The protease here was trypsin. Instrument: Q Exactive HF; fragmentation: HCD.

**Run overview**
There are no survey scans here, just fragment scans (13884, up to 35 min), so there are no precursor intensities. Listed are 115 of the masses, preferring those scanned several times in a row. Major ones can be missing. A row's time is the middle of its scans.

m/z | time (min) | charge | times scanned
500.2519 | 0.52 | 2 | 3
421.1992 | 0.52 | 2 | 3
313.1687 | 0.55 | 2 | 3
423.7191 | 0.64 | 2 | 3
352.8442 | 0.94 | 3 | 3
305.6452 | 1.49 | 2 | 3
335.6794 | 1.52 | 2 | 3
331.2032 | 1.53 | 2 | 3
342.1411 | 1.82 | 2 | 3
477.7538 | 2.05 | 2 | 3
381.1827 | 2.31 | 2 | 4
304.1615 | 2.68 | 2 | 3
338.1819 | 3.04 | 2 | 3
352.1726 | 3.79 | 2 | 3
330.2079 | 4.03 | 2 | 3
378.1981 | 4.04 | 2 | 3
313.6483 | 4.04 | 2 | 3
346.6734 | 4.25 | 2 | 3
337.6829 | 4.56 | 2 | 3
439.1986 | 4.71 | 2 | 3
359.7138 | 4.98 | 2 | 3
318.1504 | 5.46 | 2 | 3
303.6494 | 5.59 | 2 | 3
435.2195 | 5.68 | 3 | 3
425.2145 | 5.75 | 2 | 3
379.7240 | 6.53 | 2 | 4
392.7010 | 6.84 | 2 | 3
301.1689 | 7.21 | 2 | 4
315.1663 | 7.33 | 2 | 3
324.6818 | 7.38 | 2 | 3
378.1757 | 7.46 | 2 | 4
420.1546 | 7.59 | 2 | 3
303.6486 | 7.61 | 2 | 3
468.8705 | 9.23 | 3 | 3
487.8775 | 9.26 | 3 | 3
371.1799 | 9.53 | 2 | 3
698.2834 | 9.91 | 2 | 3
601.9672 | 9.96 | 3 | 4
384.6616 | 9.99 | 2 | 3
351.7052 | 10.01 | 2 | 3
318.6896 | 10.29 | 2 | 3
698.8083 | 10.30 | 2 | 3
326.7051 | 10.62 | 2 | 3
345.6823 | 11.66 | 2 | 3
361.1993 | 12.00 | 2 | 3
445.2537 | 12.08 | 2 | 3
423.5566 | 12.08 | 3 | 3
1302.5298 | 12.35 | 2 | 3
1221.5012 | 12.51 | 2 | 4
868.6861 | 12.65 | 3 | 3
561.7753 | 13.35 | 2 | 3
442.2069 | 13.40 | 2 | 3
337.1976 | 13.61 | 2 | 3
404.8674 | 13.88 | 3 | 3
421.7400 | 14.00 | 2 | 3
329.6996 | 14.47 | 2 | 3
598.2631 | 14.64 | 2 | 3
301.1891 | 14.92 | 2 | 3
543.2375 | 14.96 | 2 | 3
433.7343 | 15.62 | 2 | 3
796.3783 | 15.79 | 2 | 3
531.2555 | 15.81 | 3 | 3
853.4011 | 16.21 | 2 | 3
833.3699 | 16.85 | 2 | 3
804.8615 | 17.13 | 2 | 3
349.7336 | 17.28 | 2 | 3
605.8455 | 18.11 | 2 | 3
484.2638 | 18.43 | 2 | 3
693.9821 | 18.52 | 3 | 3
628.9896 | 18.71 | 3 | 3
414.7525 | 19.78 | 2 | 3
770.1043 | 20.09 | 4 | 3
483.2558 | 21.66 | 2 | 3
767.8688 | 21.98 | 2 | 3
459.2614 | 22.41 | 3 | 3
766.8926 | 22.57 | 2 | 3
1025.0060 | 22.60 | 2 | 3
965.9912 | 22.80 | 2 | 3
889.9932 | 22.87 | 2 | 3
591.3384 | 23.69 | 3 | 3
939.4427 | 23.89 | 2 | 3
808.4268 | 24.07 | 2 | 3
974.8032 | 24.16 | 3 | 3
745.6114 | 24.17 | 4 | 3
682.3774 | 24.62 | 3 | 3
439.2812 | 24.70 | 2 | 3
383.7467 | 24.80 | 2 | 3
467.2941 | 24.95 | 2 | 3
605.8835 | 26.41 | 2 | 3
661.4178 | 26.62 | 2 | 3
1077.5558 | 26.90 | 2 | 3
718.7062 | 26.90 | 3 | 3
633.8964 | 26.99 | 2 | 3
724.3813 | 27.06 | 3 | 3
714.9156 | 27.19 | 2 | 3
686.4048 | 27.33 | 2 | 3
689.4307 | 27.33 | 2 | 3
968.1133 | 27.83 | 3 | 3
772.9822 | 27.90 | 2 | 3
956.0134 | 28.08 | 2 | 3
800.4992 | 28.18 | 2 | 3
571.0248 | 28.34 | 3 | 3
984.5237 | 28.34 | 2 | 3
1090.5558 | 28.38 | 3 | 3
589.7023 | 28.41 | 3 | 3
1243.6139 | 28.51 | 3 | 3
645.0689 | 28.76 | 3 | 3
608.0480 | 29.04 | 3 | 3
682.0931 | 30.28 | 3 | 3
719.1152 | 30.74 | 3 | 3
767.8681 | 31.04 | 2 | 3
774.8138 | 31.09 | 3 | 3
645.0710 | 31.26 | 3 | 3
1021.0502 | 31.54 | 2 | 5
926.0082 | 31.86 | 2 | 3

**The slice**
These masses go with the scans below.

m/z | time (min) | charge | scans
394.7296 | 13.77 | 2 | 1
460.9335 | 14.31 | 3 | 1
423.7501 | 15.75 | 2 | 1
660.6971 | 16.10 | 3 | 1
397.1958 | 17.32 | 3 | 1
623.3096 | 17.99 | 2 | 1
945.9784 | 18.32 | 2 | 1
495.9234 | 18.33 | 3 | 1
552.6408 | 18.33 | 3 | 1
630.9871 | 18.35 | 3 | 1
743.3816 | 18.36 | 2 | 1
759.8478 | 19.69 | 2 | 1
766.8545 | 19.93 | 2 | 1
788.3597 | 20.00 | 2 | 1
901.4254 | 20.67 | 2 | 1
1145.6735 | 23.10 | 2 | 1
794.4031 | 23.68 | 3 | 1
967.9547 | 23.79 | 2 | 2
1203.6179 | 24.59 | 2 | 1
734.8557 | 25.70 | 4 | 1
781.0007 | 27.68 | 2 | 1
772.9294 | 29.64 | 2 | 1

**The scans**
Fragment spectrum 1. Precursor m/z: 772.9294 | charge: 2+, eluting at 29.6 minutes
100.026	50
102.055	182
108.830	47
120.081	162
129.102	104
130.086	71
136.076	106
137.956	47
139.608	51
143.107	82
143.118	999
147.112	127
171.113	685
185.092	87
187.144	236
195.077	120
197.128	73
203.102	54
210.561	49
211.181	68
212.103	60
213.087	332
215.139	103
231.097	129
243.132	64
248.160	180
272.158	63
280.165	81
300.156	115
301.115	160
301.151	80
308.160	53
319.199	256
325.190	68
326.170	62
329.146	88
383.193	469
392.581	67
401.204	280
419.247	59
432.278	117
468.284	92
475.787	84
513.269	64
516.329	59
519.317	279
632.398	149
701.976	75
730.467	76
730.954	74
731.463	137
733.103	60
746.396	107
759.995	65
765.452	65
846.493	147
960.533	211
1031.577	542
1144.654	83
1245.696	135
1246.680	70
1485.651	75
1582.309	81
Match: GLETIANDVLSLATK (prob. 99%)
Fragment ions: 102.055: Imm-E, 129.102: y1-H2O, 130.086: y1-NH3, 143.118: a2, 147.112: y1, 171.113: b2, 187.144: int(TI-CO), 197.128: int(TI-H2O), 203.102: int(ET-CO), 213.087: int(ET-H2O), 215.139: int(TI), 231.097: int(ET), 243.132: int(LE), 248.160: y2, 272.158: a3, 300.156: b3, 301.115: int(AND), 319.199: y3, 329.146: int(NDV), 383.193: b4-H2O, 401.204: b4, 432.278: y4, 519.317: y5, 632.398: y6, 731.463: y7, 846.493: y8, 960.533: y9, 1031.577: y10, 1144.654: y11, 1245.696: y12

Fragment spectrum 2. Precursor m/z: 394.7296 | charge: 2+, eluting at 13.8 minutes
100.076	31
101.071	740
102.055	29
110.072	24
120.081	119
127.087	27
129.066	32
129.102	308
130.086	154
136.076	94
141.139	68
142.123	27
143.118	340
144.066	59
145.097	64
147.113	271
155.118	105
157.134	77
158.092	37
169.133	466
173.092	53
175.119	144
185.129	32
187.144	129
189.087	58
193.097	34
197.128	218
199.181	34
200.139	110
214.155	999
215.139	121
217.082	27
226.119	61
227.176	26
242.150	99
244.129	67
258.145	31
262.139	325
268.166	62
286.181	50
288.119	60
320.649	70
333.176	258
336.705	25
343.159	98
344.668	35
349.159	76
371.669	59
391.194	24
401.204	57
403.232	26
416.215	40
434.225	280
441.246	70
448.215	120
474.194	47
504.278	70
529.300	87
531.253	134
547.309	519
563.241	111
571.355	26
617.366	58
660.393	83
Match: (cam)-AILTADK (prob. 90%)
Fragment ions: 101.071: a1, 129.066: b1, 129.102: y1-H2O, 130.086: y1-NH3, 145.097: int(TA-CO), 147.113: y1, 173.092: int(TA), 187.144: int(LT-CO), 197.128: int(LT-H2O), 199.181: int(IL-CO), 214.155: a2, 215.139: int(LT), 227.176: int(IL), 242.150: b2, 244.129: y2-H2O, 262.139: y2, 288.119: int(TAD), 333.176: y3, 401.204: int(LTAD), 416.215: y4-H2O, 434.225: y4, 529.300: y5-H2O, 547.309: y5, 660.393: y6

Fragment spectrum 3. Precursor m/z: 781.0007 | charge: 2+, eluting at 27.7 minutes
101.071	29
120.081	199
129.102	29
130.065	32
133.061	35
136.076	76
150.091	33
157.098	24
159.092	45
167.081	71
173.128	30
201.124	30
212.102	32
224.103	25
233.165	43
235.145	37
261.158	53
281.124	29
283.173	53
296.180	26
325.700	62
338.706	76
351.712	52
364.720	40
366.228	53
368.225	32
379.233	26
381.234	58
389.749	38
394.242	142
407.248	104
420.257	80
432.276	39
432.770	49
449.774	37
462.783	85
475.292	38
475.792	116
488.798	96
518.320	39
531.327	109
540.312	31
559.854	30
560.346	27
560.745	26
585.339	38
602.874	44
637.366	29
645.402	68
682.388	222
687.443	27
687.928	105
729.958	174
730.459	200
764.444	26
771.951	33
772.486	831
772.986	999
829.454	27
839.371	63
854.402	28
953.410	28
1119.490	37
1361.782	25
Match: no reliable match

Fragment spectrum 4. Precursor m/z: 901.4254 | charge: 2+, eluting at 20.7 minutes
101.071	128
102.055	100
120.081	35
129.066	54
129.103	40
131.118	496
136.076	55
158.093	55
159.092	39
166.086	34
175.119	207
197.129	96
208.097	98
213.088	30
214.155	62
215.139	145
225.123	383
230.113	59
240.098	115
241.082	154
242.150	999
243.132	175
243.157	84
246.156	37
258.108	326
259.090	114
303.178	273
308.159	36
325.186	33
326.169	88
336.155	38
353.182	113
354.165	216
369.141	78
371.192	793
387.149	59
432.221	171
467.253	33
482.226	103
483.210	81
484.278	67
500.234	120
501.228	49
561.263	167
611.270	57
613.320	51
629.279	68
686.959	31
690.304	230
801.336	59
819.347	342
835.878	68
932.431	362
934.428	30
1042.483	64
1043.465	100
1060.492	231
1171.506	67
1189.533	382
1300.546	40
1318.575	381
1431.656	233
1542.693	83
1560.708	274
Match: IQELEEQLEEEEGAR (prob. 99%)
Fragment ions: 101.071: Imm-Q, 102.055: Imm-E, 129.066: int(GA), 158.093: y1-NH3, 175.119: y1, 214.155: a2, 215.139: int(EL-CO), 225.123: b2-NH3, 230.113: int(QE-CO), 240.098: int(QE-H2O), 241.082: int(EE-H2O), 242.150: b2, 243.132: int(EL), 246.156: y2, 258.108: int(QE), 259.090: int(EE), 303.178: y3, 353.182: b3-H2O, 354.165: b3-NH3, 369.141: int(EEQ-H2O), 371.192: b3, 387.149: int(EEQ), 432.221: y4, 467.253: b4-NH3, 484.278: b4, 500.234: int(QELE), 561.263: y5, 613.320: b5, 690.304: y6, 801.336: y7-H2O, 819.347: y7, 835.878: y14-H2O++, 932.431: y8, 1042.483: y9-H2O, 1043.465: y9-NH3, 1060.492: y9, 1189.533: y10, 1318.575: y11, 1431.656: y12, 1542.693: y13-H2O, 1560.708: y13

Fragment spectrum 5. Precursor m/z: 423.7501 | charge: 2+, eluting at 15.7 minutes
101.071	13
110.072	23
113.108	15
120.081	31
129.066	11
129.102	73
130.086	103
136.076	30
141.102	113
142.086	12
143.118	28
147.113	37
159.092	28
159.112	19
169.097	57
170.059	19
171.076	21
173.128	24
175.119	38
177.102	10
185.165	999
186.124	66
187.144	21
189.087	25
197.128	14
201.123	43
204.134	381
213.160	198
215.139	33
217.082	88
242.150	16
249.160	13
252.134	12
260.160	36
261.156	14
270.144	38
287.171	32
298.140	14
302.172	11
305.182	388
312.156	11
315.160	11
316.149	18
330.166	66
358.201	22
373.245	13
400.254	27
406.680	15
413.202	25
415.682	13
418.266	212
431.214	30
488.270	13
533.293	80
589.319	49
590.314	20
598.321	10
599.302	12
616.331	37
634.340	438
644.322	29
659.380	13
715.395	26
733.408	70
Match: IVESGTLK (prob. 95%)
Fragment ions: 129.102: y1-H2O, 130.086: y1-NH3, 147.113: y1, 185.165: a2, 187.144: int(TL-CO), 189.087: int(ES-CO), 197.128: int(TL-H2O), 201.123: y4-NH3++, 213.160: b2, 215.139: int(TL), 217.082: int(ES), 298.140: int(VES-H2O), 316.149: int(VES), 358.201: y7-H2O++, 400.254: y4-H2O, 418.266: y4, 488.270: y5-NH3, 616.331: y6-H2O, 634.340: y6, 715.395: y7-H2O, 733.408: y7

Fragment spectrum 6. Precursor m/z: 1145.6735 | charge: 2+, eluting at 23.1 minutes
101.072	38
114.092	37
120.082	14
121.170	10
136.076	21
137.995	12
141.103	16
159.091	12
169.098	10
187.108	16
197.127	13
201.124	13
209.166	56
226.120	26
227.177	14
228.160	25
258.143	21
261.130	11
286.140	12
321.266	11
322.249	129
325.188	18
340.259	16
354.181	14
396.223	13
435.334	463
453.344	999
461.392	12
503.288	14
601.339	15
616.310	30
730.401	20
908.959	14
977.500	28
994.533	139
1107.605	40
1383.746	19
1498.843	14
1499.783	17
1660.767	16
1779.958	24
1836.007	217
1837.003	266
Match: no confident match

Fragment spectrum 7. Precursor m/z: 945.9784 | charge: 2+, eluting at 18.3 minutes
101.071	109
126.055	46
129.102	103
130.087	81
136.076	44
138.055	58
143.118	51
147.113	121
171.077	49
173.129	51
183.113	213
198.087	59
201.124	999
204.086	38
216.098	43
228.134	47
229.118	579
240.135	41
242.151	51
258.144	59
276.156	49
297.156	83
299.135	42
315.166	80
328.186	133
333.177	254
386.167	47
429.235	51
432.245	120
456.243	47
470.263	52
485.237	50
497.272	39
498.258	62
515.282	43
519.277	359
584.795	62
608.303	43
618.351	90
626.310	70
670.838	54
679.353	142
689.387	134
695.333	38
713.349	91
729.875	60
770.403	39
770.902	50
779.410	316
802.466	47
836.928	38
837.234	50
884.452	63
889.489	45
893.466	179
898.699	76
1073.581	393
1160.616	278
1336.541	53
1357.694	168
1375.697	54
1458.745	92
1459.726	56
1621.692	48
Match: DIQMTQTPSSLAVSVGEK (prob. 99%)
Fragment ions: 101.071: Imm-Q, 129.102: y1-H2O, 130.087: y1-NH3, 147.113: y1, 201.124: a2, 229.118: b2, 242.151: int(IQ), 258.144: y2-H2O, 276.156: y2, 315.166: y3-H2O, 333.177: y3, 432.245: y4, 456.243: int(PSSLA), 519.277: y5, 618.351: y6, 689.387: y7, 802.466: y8, 1073.581: y11

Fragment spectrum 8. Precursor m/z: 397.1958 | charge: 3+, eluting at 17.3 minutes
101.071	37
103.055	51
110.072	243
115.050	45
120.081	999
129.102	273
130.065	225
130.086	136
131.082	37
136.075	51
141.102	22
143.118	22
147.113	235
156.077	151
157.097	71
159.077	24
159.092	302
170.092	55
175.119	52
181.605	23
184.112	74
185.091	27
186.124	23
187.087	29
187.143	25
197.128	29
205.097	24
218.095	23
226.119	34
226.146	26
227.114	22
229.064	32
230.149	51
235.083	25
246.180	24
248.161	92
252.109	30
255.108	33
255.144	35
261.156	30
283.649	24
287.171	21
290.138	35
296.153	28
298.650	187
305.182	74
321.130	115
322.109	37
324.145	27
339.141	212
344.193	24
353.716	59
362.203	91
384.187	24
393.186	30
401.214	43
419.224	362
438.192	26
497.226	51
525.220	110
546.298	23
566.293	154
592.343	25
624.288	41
Match: SNHWVFGGGTK (prob. 99%)
Fragment ions: 110.072: Imm-H, 115.050: int(GG), 120.081: Imm-F, 129.102: y1-H2O, 130.086: y1-NH3, 131.082: int(GT-CO), 147.113: y1, 159.077: int(GT), 159.092: Imm-W, 181.605: y4++, 205.097: int(FG), 230.149: y2-H2O, 248.161: y2, 252.109: int(NH), 283.649: y6++, 287.171: y3-H2O, 296.153: int(HW-CO), 305.182: y3, 321.130: b3-H2O, 324.145: int(HW), 339.141: b3, 344.193: y4-H2O, 362.203: y4, 401.214: y5-H2O, 419.224: y5, 497.226: a4, 525.220: b4, 566.293: y6, 624.288: b5

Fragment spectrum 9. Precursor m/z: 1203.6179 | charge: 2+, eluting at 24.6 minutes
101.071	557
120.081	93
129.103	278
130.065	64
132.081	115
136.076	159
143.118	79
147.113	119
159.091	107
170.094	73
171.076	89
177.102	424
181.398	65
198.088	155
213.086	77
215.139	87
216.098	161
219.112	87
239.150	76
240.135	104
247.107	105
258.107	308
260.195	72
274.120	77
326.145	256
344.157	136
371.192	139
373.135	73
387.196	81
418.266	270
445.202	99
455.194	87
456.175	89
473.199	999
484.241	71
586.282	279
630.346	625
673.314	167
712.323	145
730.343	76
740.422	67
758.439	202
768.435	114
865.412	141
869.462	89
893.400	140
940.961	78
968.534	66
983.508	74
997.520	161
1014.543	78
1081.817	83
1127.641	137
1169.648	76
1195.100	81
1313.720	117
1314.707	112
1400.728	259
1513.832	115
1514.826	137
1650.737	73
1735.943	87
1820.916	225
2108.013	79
Match: (cam)-ASQEISGYLSWLQQKPDGTIK (prob. 75%)
Fragment ions: 101.071: a1, 129.103: y1-H2O, 136.076: Imm-Y, 147.113: y1, 159.091: Imm-W, 198.088: b2-H2O, 213.086: int(PD), 215.139: int(TI), 216.098: b2, 258.107: int(QE), 260.195: y2, 274.120: int(SW), 326.145: b3-H2O, 344.157: b3, 371.192: int(QEI), 418.266: y4, 445.202: a4, 456.175: b4-NH3, 473.199: b4, 484.241: int(PDGTI), 586.282: b5, 630.346: y6, 673.314: b6, 712.323: b7-H2O, 730.343: b7, 758.439: y7, 893.400: b8, 1127.641: y10, 1195.100: prec-NH3++, 1313.720: y11, 1513.832: y13, 1514.826: y13 iso1

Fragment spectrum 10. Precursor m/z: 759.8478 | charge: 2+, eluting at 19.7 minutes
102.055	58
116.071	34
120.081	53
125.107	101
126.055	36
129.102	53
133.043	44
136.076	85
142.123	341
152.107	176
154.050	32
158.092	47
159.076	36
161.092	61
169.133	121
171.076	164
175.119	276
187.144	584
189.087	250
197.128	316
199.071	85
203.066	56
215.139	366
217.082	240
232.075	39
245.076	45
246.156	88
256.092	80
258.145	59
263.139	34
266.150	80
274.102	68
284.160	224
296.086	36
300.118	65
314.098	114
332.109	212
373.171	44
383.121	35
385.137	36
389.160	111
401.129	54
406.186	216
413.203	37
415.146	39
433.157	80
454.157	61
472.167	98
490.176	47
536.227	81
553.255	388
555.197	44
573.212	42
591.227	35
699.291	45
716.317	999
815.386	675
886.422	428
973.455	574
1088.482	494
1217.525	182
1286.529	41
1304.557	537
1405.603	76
Match: LTSEDSAVYFC(cam)AR (prob. 99%)
Fragment ions: 102.055: Imm-E, 120.081: Imm-F, 133.043: Imm-C(cam), 136.076: Imm-Y, 158.092: y1-NH3, 159.076: int(SA), 161.092: int(TS-CO), 171.076: int(TS-H2O), 175.119: y1, 187.144: a2, 189.087: int(TS), 197.128: b2-H2O, 199.071: int(SE-H2O), 203.066: int(DS), 215.139: b2, 217.082: int(SE), 232.075: int(C(cam)A), 245.076: int(ED), 246.156: y2, 256.092: int(DSA-H2O), 258.145: int(SAV), 263.139: int(VY), 274.102: int(DSA), 284.160: b3-H2O, 314.098: int(SED-H2O), 332.109: int(SED), 373.171: int(DSAV), 389.160: y3-NH3, 406.186: y3, 413.203: b4-H2O, 433.157: int(TSED), 536.227: y4-NH3, 553.255: y4, 699.291: y5-NH3, 716.317: y5, 815.386: y6, 886.422: y7, 973.455: y8, 1088.482: y9, 1217.525: y10, 1304.557: y11, 1405.603: y12

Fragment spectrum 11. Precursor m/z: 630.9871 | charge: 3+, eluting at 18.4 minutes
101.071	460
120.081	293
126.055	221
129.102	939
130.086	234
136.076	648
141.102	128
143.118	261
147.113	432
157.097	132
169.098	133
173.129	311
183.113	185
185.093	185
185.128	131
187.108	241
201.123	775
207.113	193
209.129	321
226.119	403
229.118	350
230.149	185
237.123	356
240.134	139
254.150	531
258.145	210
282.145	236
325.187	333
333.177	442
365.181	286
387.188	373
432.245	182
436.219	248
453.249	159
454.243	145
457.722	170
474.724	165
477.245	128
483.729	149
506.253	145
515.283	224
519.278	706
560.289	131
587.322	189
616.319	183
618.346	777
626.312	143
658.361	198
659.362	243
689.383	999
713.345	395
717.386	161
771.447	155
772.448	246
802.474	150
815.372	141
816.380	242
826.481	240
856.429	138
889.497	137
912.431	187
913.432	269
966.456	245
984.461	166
The same neutral mass as scan 7, at another charge and at about the same time. Shared peaks include scan 7's b2, y1, y3, y4, y5, y6, y7 and y8.
Match: DIQMTQTPSSLAVSVGEK (prob. 99%)
Fragment ions: 101.071: Imm-Q, 129.102: y1-H2O, 130.086: y1-NH3, 147.113: y1, 201.123: a2, 229.118: b2, 258.145: y2-H2O, 333.177: y3, 432.245: y4, 519.278: y5, 618.346: y6, 689.383: y7, 802.474: y8, 889.497: y9

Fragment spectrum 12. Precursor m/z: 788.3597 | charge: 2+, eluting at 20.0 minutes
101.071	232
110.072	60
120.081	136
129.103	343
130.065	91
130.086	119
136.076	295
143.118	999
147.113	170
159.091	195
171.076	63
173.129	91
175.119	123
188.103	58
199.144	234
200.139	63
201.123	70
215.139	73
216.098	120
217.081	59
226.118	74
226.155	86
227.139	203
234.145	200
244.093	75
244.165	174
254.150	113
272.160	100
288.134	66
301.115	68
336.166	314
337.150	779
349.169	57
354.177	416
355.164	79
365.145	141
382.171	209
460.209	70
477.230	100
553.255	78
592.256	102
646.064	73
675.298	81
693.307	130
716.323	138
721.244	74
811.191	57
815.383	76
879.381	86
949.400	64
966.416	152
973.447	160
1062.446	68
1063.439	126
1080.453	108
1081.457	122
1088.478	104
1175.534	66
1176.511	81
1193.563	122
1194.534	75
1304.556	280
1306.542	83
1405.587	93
Relative to scan 10, this peptide measures about 57.02 Da heavier. Shared peaks include that scan's y1, y4, y5, y6, y8, y9, y11 and y12. Moved by the same mass: that scan's b2 to 272.160.
Match: (cam)-LTSEDSAVYFC(cam)AR (prob. 85%)
Fragment ions: 120.081: Imm-F, 136.076: Imm-Y, 143.118: a1, 175.119: y1, 244.165: a2, 254.150: b2-H2O, 272.160: b2, 553.255: y4, 716.323: y5, 815.383: y6, 973.447: y8, 1088.478: y9, 1304.556: y11, 1405.587: y12

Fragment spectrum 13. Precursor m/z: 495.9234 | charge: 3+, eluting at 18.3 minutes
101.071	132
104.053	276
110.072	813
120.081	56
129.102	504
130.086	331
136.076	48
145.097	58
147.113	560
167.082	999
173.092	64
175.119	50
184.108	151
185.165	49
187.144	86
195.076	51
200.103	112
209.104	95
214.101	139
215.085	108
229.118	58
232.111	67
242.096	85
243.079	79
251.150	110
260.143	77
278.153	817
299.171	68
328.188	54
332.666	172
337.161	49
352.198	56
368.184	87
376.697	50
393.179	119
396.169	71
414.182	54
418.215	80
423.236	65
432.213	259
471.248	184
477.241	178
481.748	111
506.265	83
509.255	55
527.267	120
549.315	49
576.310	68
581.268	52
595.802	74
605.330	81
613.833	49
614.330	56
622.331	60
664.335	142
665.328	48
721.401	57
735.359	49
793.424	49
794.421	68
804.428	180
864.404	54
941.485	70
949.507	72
Match: QMATLHAQVIDMK (prob. 99%)
Fragment ions: 101.071: a1, 104.053: Imm-M, 110.072: Imm-H, 129.102: y1-H2O, 130.086: y1-NH3, 145.097: int(AT-CO), 147.113: y1, 173.092: int(AT), 200.103: int(AQ), 209.104: int(HA), 229.118: int(ID), 232.111: a2, 242.096: b2-H2O, 243.079: b2-NH3, 251.150: int(LH), 260.143: y2-H2O, 278.153: y2, 299.171: int(AQV), 328.188: int(VID), 332.666: b6-H2O++, 337.161: int(HAQ), 352.198: int(TLH), 368.184: b7-H2O++, 393.179: y3, 414.182: b4-H2O, 423.236: int(ATLH), 432.213: b8-H2O++, 471.248: y8++, 481.748: b9-H2O++, 506.265: y4, 527.267: b5-H2O, 595.802: b11-H2O++, 605.330: y5, 613.833: y11++, 614.330: y11++ iso1, 735.359: b7-H2O, 804.428: y7, 864.404: b8-NH3, 941.485: y8

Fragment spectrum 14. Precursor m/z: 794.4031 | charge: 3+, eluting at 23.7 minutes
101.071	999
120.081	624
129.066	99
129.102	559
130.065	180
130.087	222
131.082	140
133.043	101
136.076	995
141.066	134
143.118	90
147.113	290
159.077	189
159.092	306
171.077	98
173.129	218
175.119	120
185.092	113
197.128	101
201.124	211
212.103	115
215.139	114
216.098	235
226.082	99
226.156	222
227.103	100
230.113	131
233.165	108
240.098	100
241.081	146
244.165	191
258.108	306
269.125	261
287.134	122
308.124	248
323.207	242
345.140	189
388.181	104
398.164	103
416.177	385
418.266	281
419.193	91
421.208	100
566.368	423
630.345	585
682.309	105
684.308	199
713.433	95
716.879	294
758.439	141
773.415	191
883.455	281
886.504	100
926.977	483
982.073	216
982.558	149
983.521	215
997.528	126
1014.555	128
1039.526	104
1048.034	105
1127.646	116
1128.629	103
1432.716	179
Match: ASQEISGYLSW(diox)LQQKPDGTIK (prob. 85%)
Fragment ions: 101.071: Imm-Q, 129.102: y1-H2O, 130.087: y1-NH3, 131.082: a2, 136.076: Imm-Y, 141.066: b2-H2O, 147.113: y1, 159.077: b2, 159.092: Imm-W, 197.128: int(TI-H2O), 201.124: y4-NH3++, 215.139: int(TI), 216.098: int(SQ), 226.156: int(KP), 230.113: int(QE-CO), 240.098: int(QE-H2O), 258.108: int(QE), 269.125: b3-H2O, 287.134: b3, 308.124: int(SGY), 345.140: int(SQE), 388.181: a4, 398.164: b4-H2O, 416.177: b4, 418.266: y4, 419.193: int(LSW(diox)), 421.208: int(ISGY), 630.345: y6, 716.879: y12++, 758.439: y7, 773.415: y13++, 883.455: y15++, 886.504: y8, 926.977: y16++, 983.521: y17++, 997.528: y9-NH3, 1014.555: y9, 1039.526: y18-NH3++, 1048.034: y18++, 1127.646: y10

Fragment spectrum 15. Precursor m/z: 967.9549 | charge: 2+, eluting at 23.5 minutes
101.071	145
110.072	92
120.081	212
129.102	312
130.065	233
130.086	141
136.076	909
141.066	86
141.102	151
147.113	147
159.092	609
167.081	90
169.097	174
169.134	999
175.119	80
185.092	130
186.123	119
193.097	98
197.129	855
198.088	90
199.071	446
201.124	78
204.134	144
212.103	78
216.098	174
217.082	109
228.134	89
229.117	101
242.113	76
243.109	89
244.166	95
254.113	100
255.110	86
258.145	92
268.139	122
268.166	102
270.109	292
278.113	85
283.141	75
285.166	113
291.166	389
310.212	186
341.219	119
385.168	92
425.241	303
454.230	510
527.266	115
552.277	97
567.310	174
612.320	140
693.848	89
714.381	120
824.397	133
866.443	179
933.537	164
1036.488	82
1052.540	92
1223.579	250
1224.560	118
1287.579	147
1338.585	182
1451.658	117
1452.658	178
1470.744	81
Match: no confident match

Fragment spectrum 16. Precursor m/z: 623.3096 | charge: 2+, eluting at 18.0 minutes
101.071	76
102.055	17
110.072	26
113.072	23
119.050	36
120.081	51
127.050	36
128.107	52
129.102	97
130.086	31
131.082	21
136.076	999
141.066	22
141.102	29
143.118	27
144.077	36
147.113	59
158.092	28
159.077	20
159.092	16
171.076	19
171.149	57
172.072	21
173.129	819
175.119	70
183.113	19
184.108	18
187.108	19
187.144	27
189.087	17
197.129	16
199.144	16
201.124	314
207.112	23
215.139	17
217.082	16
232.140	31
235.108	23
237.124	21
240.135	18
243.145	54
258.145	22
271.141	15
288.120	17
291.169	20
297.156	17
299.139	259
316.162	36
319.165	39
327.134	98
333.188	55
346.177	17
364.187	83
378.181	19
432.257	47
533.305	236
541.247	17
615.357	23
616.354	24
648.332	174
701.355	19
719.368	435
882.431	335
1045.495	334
Match: SIYYADTVTGR (prob. 99%)
Fragment ions: 131.082: int(TG-CO), 136.076: Imm-Y, 141.066: int(TG-H2O), 158.092: y1-NH3, 159.077: int(TG), 173.129: a2, 175.119: y1, 183.113: b2-H2O, 189.087: int(DT-CO), 201.124: b2, 207.112: int(YA-CO), 217.082: int(DT), 232.140: y2, 235.108: int(YA), 240.135: int(VTG-H2O), 258.145: int(VTG), 288.120: int(ADT), 299.139: int(YY-CO), 316.162: y3-NH3, 327.134: int(YY), 333.188: y3, 346.177: b3-H2O, 364.187: b3, 432.257: y4, 533.305: y5, 648.332: y6, 701.355: y7-H2O, 719.368: y7, 882.431: y8, 1045.495: y9

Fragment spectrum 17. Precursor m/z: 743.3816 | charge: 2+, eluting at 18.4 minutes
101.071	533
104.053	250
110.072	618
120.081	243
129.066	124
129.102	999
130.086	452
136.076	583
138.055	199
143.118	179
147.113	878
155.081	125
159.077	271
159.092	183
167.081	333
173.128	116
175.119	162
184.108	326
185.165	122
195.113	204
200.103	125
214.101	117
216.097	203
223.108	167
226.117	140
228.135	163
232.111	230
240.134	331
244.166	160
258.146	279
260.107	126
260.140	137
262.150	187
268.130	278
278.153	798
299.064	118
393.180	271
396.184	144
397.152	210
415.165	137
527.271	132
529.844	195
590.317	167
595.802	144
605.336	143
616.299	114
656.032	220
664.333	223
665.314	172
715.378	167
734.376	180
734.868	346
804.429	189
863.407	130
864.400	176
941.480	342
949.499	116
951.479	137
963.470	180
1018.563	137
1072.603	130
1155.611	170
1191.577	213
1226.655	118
The same neutral mass as scan 13, at another charge and at about the same time. Shared peaks include scan 13's y1, y2, y3, y5, y7 and y8.
Match: QMATLHAQVIDMK (prob. 99%)
Fragment ions: 101.071: a1, 104.053: Imm-M, 110.072: Imm-H, 129.102: y1-H2O, 130.086: y1-NH3, 147.113: y1, 200.103: int(AQ), 228.135: int(QV), 232.111: a2, 260.107: b2, 278.153: y2, 393.180: y3, 415.165: b4-NH3, 527.271: b5-H2O, 595.802: b11-H2O++, 605.336: y5, 665.314: b6-NH3, 715.378: y6-H2O, 734.376: prec-H2O++, 734.868: prec-NH3++, 804.429: y7, 863.407: b8-H2O, 864.400: b8-NH3, 941.480: y8, 963.470: b9-NH3, 1155.611: y10, 1191.577: b11-NH3, 1226.655: y11

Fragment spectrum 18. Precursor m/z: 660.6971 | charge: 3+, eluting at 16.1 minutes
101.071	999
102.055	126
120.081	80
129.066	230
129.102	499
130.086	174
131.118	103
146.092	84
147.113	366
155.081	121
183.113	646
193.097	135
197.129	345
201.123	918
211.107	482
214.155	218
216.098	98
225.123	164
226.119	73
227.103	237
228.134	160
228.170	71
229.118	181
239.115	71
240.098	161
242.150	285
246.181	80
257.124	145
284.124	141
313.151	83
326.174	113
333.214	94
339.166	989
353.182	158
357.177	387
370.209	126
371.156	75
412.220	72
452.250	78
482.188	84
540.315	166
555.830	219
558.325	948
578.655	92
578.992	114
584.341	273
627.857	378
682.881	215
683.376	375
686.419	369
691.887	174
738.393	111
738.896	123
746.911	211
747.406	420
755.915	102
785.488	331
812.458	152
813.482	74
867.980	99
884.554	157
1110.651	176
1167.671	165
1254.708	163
Match: EVQLQQSGPEVVKPGASVK (prob. 75%)
Fragment ions: 101.071: Imm-Q, 102.055: a1, 129.066: int(GA), 129.102: y1-H2O, 130.086: y1-NH3, 147.113: y1, 155.081: int(GP), 201.123: a2, 211.107: b2-H2O, 214.155: int(QL-CO), 216.098: int(QS), 226.119: int(PGA), 227.103: int(PE), 228.134: int(VQ), 228.170: y2-H2O, 229.118: b2, 242.150: int(QL), 246.181: y2, 257.124: int(QQ), 284.124: int(GPE), 313.151: int(PGAS), 333.214: y3, 339.166: b3-H2O, 357.177: b3, 370.209: int(QLQ), 371.156: int(SGPE), 412.220: int(PGASV), 452.250: b4-H2O, 540.315: y6-H2O, 555.830: y11++, 558.325: y6, 584.341: y12++, 627.857: y13++, 682.881: y14-H2O++, 683.376: y14-NH3++, 686.419: y7, 691.887: y14++, 746.911: y15-H2O++, 747.406: y15-NH3++, 755.915: y15++, 785.488: y8, 812.458: y16++, 867.980: y17-NH3++, 884.554: y9, 1110.651: y11, 1167.671: y12, 1254.708: y13

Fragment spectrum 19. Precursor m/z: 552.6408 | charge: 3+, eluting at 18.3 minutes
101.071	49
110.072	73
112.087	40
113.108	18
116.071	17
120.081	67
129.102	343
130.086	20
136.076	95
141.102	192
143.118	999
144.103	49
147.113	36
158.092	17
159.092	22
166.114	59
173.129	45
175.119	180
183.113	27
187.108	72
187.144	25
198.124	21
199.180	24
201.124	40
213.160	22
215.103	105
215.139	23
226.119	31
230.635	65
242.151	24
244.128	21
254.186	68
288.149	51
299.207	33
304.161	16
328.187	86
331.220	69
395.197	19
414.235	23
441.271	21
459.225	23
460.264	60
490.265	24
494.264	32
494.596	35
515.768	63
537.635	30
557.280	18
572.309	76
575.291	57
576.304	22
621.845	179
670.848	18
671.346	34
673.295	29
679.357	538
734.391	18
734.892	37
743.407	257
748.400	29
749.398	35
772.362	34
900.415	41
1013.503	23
Match: (cam)-LKDVLLQVDDERR (prob. 85%)
Fragment ions: 101.071: Imm-Q, 112.087: Imm-R-NH3, 141.102: b2-H2O++, 143.118: a1, 158.092: y1-NH3, 166.114: y2++, 175.119: y1, 187.108: int(DV-CO), 213.160: int(VL), 215.103: int(DV), 230.635: y3++, 242.151: int(LQ), 244.128: int(KD), 288.149: y4++, 299.207: b2, 328.187: int(DVL), 331.220: y2, 395.197: y6++, 414.235: b3, 441.271: int(DVLL), 459.225: y7++, 460.264: y3, 515.768: y8++, 557.280: y4-H2O, 572.309: y9++, 575.291: y4, 621.845: y10++, 670.848: y11-NH3++, 673.295: y5-NH3, 679.357: y11++, 734.892: y12-NH3++, 743.407: y12++, 772.362: y6-NH3, 900.415: y7-NH3, 1013.503: y8-NH3

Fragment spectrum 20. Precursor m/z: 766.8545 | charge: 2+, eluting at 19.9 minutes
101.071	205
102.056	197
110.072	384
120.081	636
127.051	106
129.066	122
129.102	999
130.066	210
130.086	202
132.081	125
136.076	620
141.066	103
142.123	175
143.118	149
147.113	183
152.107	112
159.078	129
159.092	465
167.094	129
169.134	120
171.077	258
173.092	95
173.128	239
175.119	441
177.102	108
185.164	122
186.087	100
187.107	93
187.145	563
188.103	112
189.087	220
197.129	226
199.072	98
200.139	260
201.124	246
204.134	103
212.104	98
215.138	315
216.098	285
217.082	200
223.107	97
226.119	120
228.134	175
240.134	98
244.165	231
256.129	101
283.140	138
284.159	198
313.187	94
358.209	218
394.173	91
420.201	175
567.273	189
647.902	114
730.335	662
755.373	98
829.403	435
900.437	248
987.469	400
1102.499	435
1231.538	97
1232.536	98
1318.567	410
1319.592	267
Against scan 10, the neutral mass is about 14.01 Da heavier. Recurring here: that scan's b2 and y1. Moved by the same mass: scan 10's y3 to 420.201, y4 to 567.273, y5 to 730.335, y6 to 829.403, y7 to 900.437.
Match: LTSEDSAVYFC(pam)AR (prob. 75%)
Fragment ions: 102.056: Imm-E, 120.081: Imm-F, 136.076: Imm-Y, 141.066: int(SA-H2O), 159.078: int(SA), 171.077: int(TS-H2O), 175.119: y1, 187.145: a2, 189.087: int(TS), 197.129: b2-H2O, 199.072: int(SE-H2O), 215.138: b2, 217.082: int(SE), 284.159: b3-H2O, 420.201: y3, 567.273: y4, 730.335: y5, 829.403: y6, 900.437: y7, 987.469: y8, 1102.499: y9, 1231.538: y10, 1232.536: y10 iso1, 1318.567: y11

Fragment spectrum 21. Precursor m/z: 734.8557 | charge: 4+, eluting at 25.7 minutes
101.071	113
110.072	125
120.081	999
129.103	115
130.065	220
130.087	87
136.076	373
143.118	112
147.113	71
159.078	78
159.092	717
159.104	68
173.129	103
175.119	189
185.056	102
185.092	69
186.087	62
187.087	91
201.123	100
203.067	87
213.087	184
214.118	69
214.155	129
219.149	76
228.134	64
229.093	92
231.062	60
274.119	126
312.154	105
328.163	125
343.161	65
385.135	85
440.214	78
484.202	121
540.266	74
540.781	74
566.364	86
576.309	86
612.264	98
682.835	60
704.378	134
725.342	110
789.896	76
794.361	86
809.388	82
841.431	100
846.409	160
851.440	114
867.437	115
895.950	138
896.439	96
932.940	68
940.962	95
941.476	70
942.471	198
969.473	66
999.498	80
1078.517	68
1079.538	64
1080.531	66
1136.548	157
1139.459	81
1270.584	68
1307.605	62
Match: DDPDVQISWFVNNVEVHTAQTQTHR (prob. 90%)
Fragment ions: 101.071: Imm-Q, 110.072: Imm-H, 120.081: Imm-F, 159.092: Imm-W, 175.119: y1, 203.067: a2, 231.062: b2, 312.154: int(PDV), 328.163: int(VNN), 343.161: int(DVQ), 440.214: int(PDVQ), 540.266: y9++, 809.388: y14-NH3++, 841.431: y7, 867.437: y15++, 940.962: y16++, 942.471: y8, 1079.538: y9

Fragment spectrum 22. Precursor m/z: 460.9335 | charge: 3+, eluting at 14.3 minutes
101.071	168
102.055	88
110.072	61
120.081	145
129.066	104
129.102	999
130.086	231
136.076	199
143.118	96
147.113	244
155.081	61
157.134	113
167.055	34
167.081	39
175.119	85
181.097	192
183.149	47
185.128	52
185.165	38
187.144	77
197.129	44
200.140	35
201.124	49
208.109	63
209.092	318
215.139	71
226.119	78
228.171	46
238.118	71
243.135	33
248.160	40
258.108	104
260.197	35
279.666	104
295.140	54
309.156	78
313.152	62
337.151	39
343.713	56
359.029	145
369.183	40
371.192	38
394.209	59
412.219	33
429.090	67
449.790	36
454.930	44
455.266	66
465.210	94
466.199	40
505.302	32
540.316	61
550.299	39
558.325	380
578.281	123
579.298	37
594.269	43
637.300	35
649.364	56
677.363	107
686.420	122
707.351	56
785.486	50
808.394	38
Match: QPGAELVKPGASVK (prob. 90%)
Fragment ions: 101.071: a1, 102.055: Imm-E, 129.102: y1-H2O, 130.086: y1-NH3, 147.113: y1, 208.109: b2-H2O, 209.092: b2-NH3, 226.119: b2, 228.171: y2-H2O, 258.108: int(GAE), 279.666: y6++, 313.152: int(PGAS), 337.151: b4-NH3, 343.713: y7++, 371.192: int(GAEL), 412.219: int(PGASV), 449.790: y9++, 454.930: prec-H2O+++, 455.266: prec-H2O+++ iso1, 465.210: b5-H2O, 505.302: y10-H2O++, 540.316: y6-H2O, 558.325: y6, 677.363: b7-H2O, 686.420: y7, 785.486: y8

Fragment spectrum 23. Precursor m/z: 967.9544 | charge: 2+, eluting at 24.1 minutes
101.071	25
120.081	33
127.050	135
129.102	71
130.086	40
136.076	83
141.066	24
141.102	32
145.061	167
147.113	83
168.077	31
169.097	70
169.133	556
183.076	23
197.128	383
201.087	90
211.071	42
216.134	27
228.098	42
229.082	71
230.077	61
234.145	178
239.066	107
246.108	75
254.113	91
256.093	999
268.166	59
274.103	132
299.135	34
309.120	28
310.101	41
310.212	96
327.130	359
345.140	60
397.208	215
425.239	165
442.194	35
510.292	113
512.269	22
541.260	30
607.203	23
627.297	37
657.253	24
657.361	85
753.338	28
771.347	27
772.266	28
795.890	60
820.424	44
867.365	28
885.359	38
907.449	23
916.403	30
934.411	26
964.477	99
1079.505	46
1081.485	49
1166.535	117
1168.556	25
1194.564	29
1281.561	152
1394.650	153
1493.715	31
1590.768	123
Match: (cam)-DTAPVLDSDGSYFIYSK (prob. 55%); else D(cam)TAPVLDSDGSYFIYSK (prob. 15%)
Fragment ions (best match): 120.081: Imm-F, 129.102: y1-H2O, 130.086: y1-NH3, 136.076: Imm-Y, 141.102: int(AP-CO), 145.061: a1, 147.113: y1, 169.097: int(AP), 169.133: int(PV-CO), 197.128: int(PV), 216.134: y2-H2O, 234.145: y2, 246.108: a2, 256.093: b2-H2O, 268.166: int(APV), 274.103: b2, 310.212: int(PVL), 327.130: b3-H2O, 345.140: b3, 397.208: y3, 425.239: int(PVLD), 442.194: b4, 510.292: y4, 512.269: int(PVLDS), 541.260: b5, 627.297: int(PVLDSD), 657.361: y5, 795.890: y14++, 820.424: y6, 907.449: y7, 964.477: y8, 1079.505: y9, 1166.535: y10, 1281.561: y11, 1394.650: y12, 1493.715: y13, 1590.768: y14

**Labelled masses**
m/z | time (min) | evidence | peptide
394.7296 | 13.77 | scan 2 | (cam)-AILTADK
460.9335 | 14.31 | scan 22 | QPGAELVKPGASVK
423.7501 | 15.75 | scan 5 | IVESGTLK
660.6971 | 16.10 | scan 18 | EVQLQQSGPEVVKPGASVK (uncertain)
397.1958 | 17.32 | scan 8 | SNHWVFGGGTK
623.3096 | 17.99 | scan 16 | SIYYADTVTGR
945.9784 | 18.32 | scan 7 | DIQMTQTPSSLAVSVGEK
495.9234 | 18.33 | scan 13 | QMATLHAQVIDMK
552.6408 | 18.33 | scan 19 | (cam)-LKDVLLQVDDERR
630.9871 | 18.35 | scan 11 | DIQMTQTPSSLAVSVGEK
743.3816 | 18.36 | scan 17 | QMATLHAQVIDMK
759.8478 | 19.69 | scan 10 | LTSEDSAVYFC(cam)AR
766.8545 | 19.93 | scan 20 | LTSEDSAVYFC(pam)AR (uncertain)
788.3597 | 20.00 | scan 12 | (cam)-LTSEDSAVYFC(cam)AR
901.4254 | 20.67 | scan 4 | IQELEEQLEEEEGAR
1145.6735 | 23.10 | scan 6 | unknown
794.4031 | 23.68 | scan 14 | ASQEISGYLSW(diox)LQQKPDGTIK
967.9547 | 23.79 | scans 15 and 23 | (cam)-DTAPVLDSDGSYFIYSK (uncertain)
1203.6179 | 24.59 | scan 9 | (cam)-ASQEISGYLSWLQQKPDGTIK (uncertain)
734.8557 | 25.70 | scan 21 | DDPDVQISWFVNNVEVHTAQTQTHR
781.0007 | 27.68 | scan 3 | unknown
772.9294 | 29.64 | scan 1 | GLETIANDVLSLATK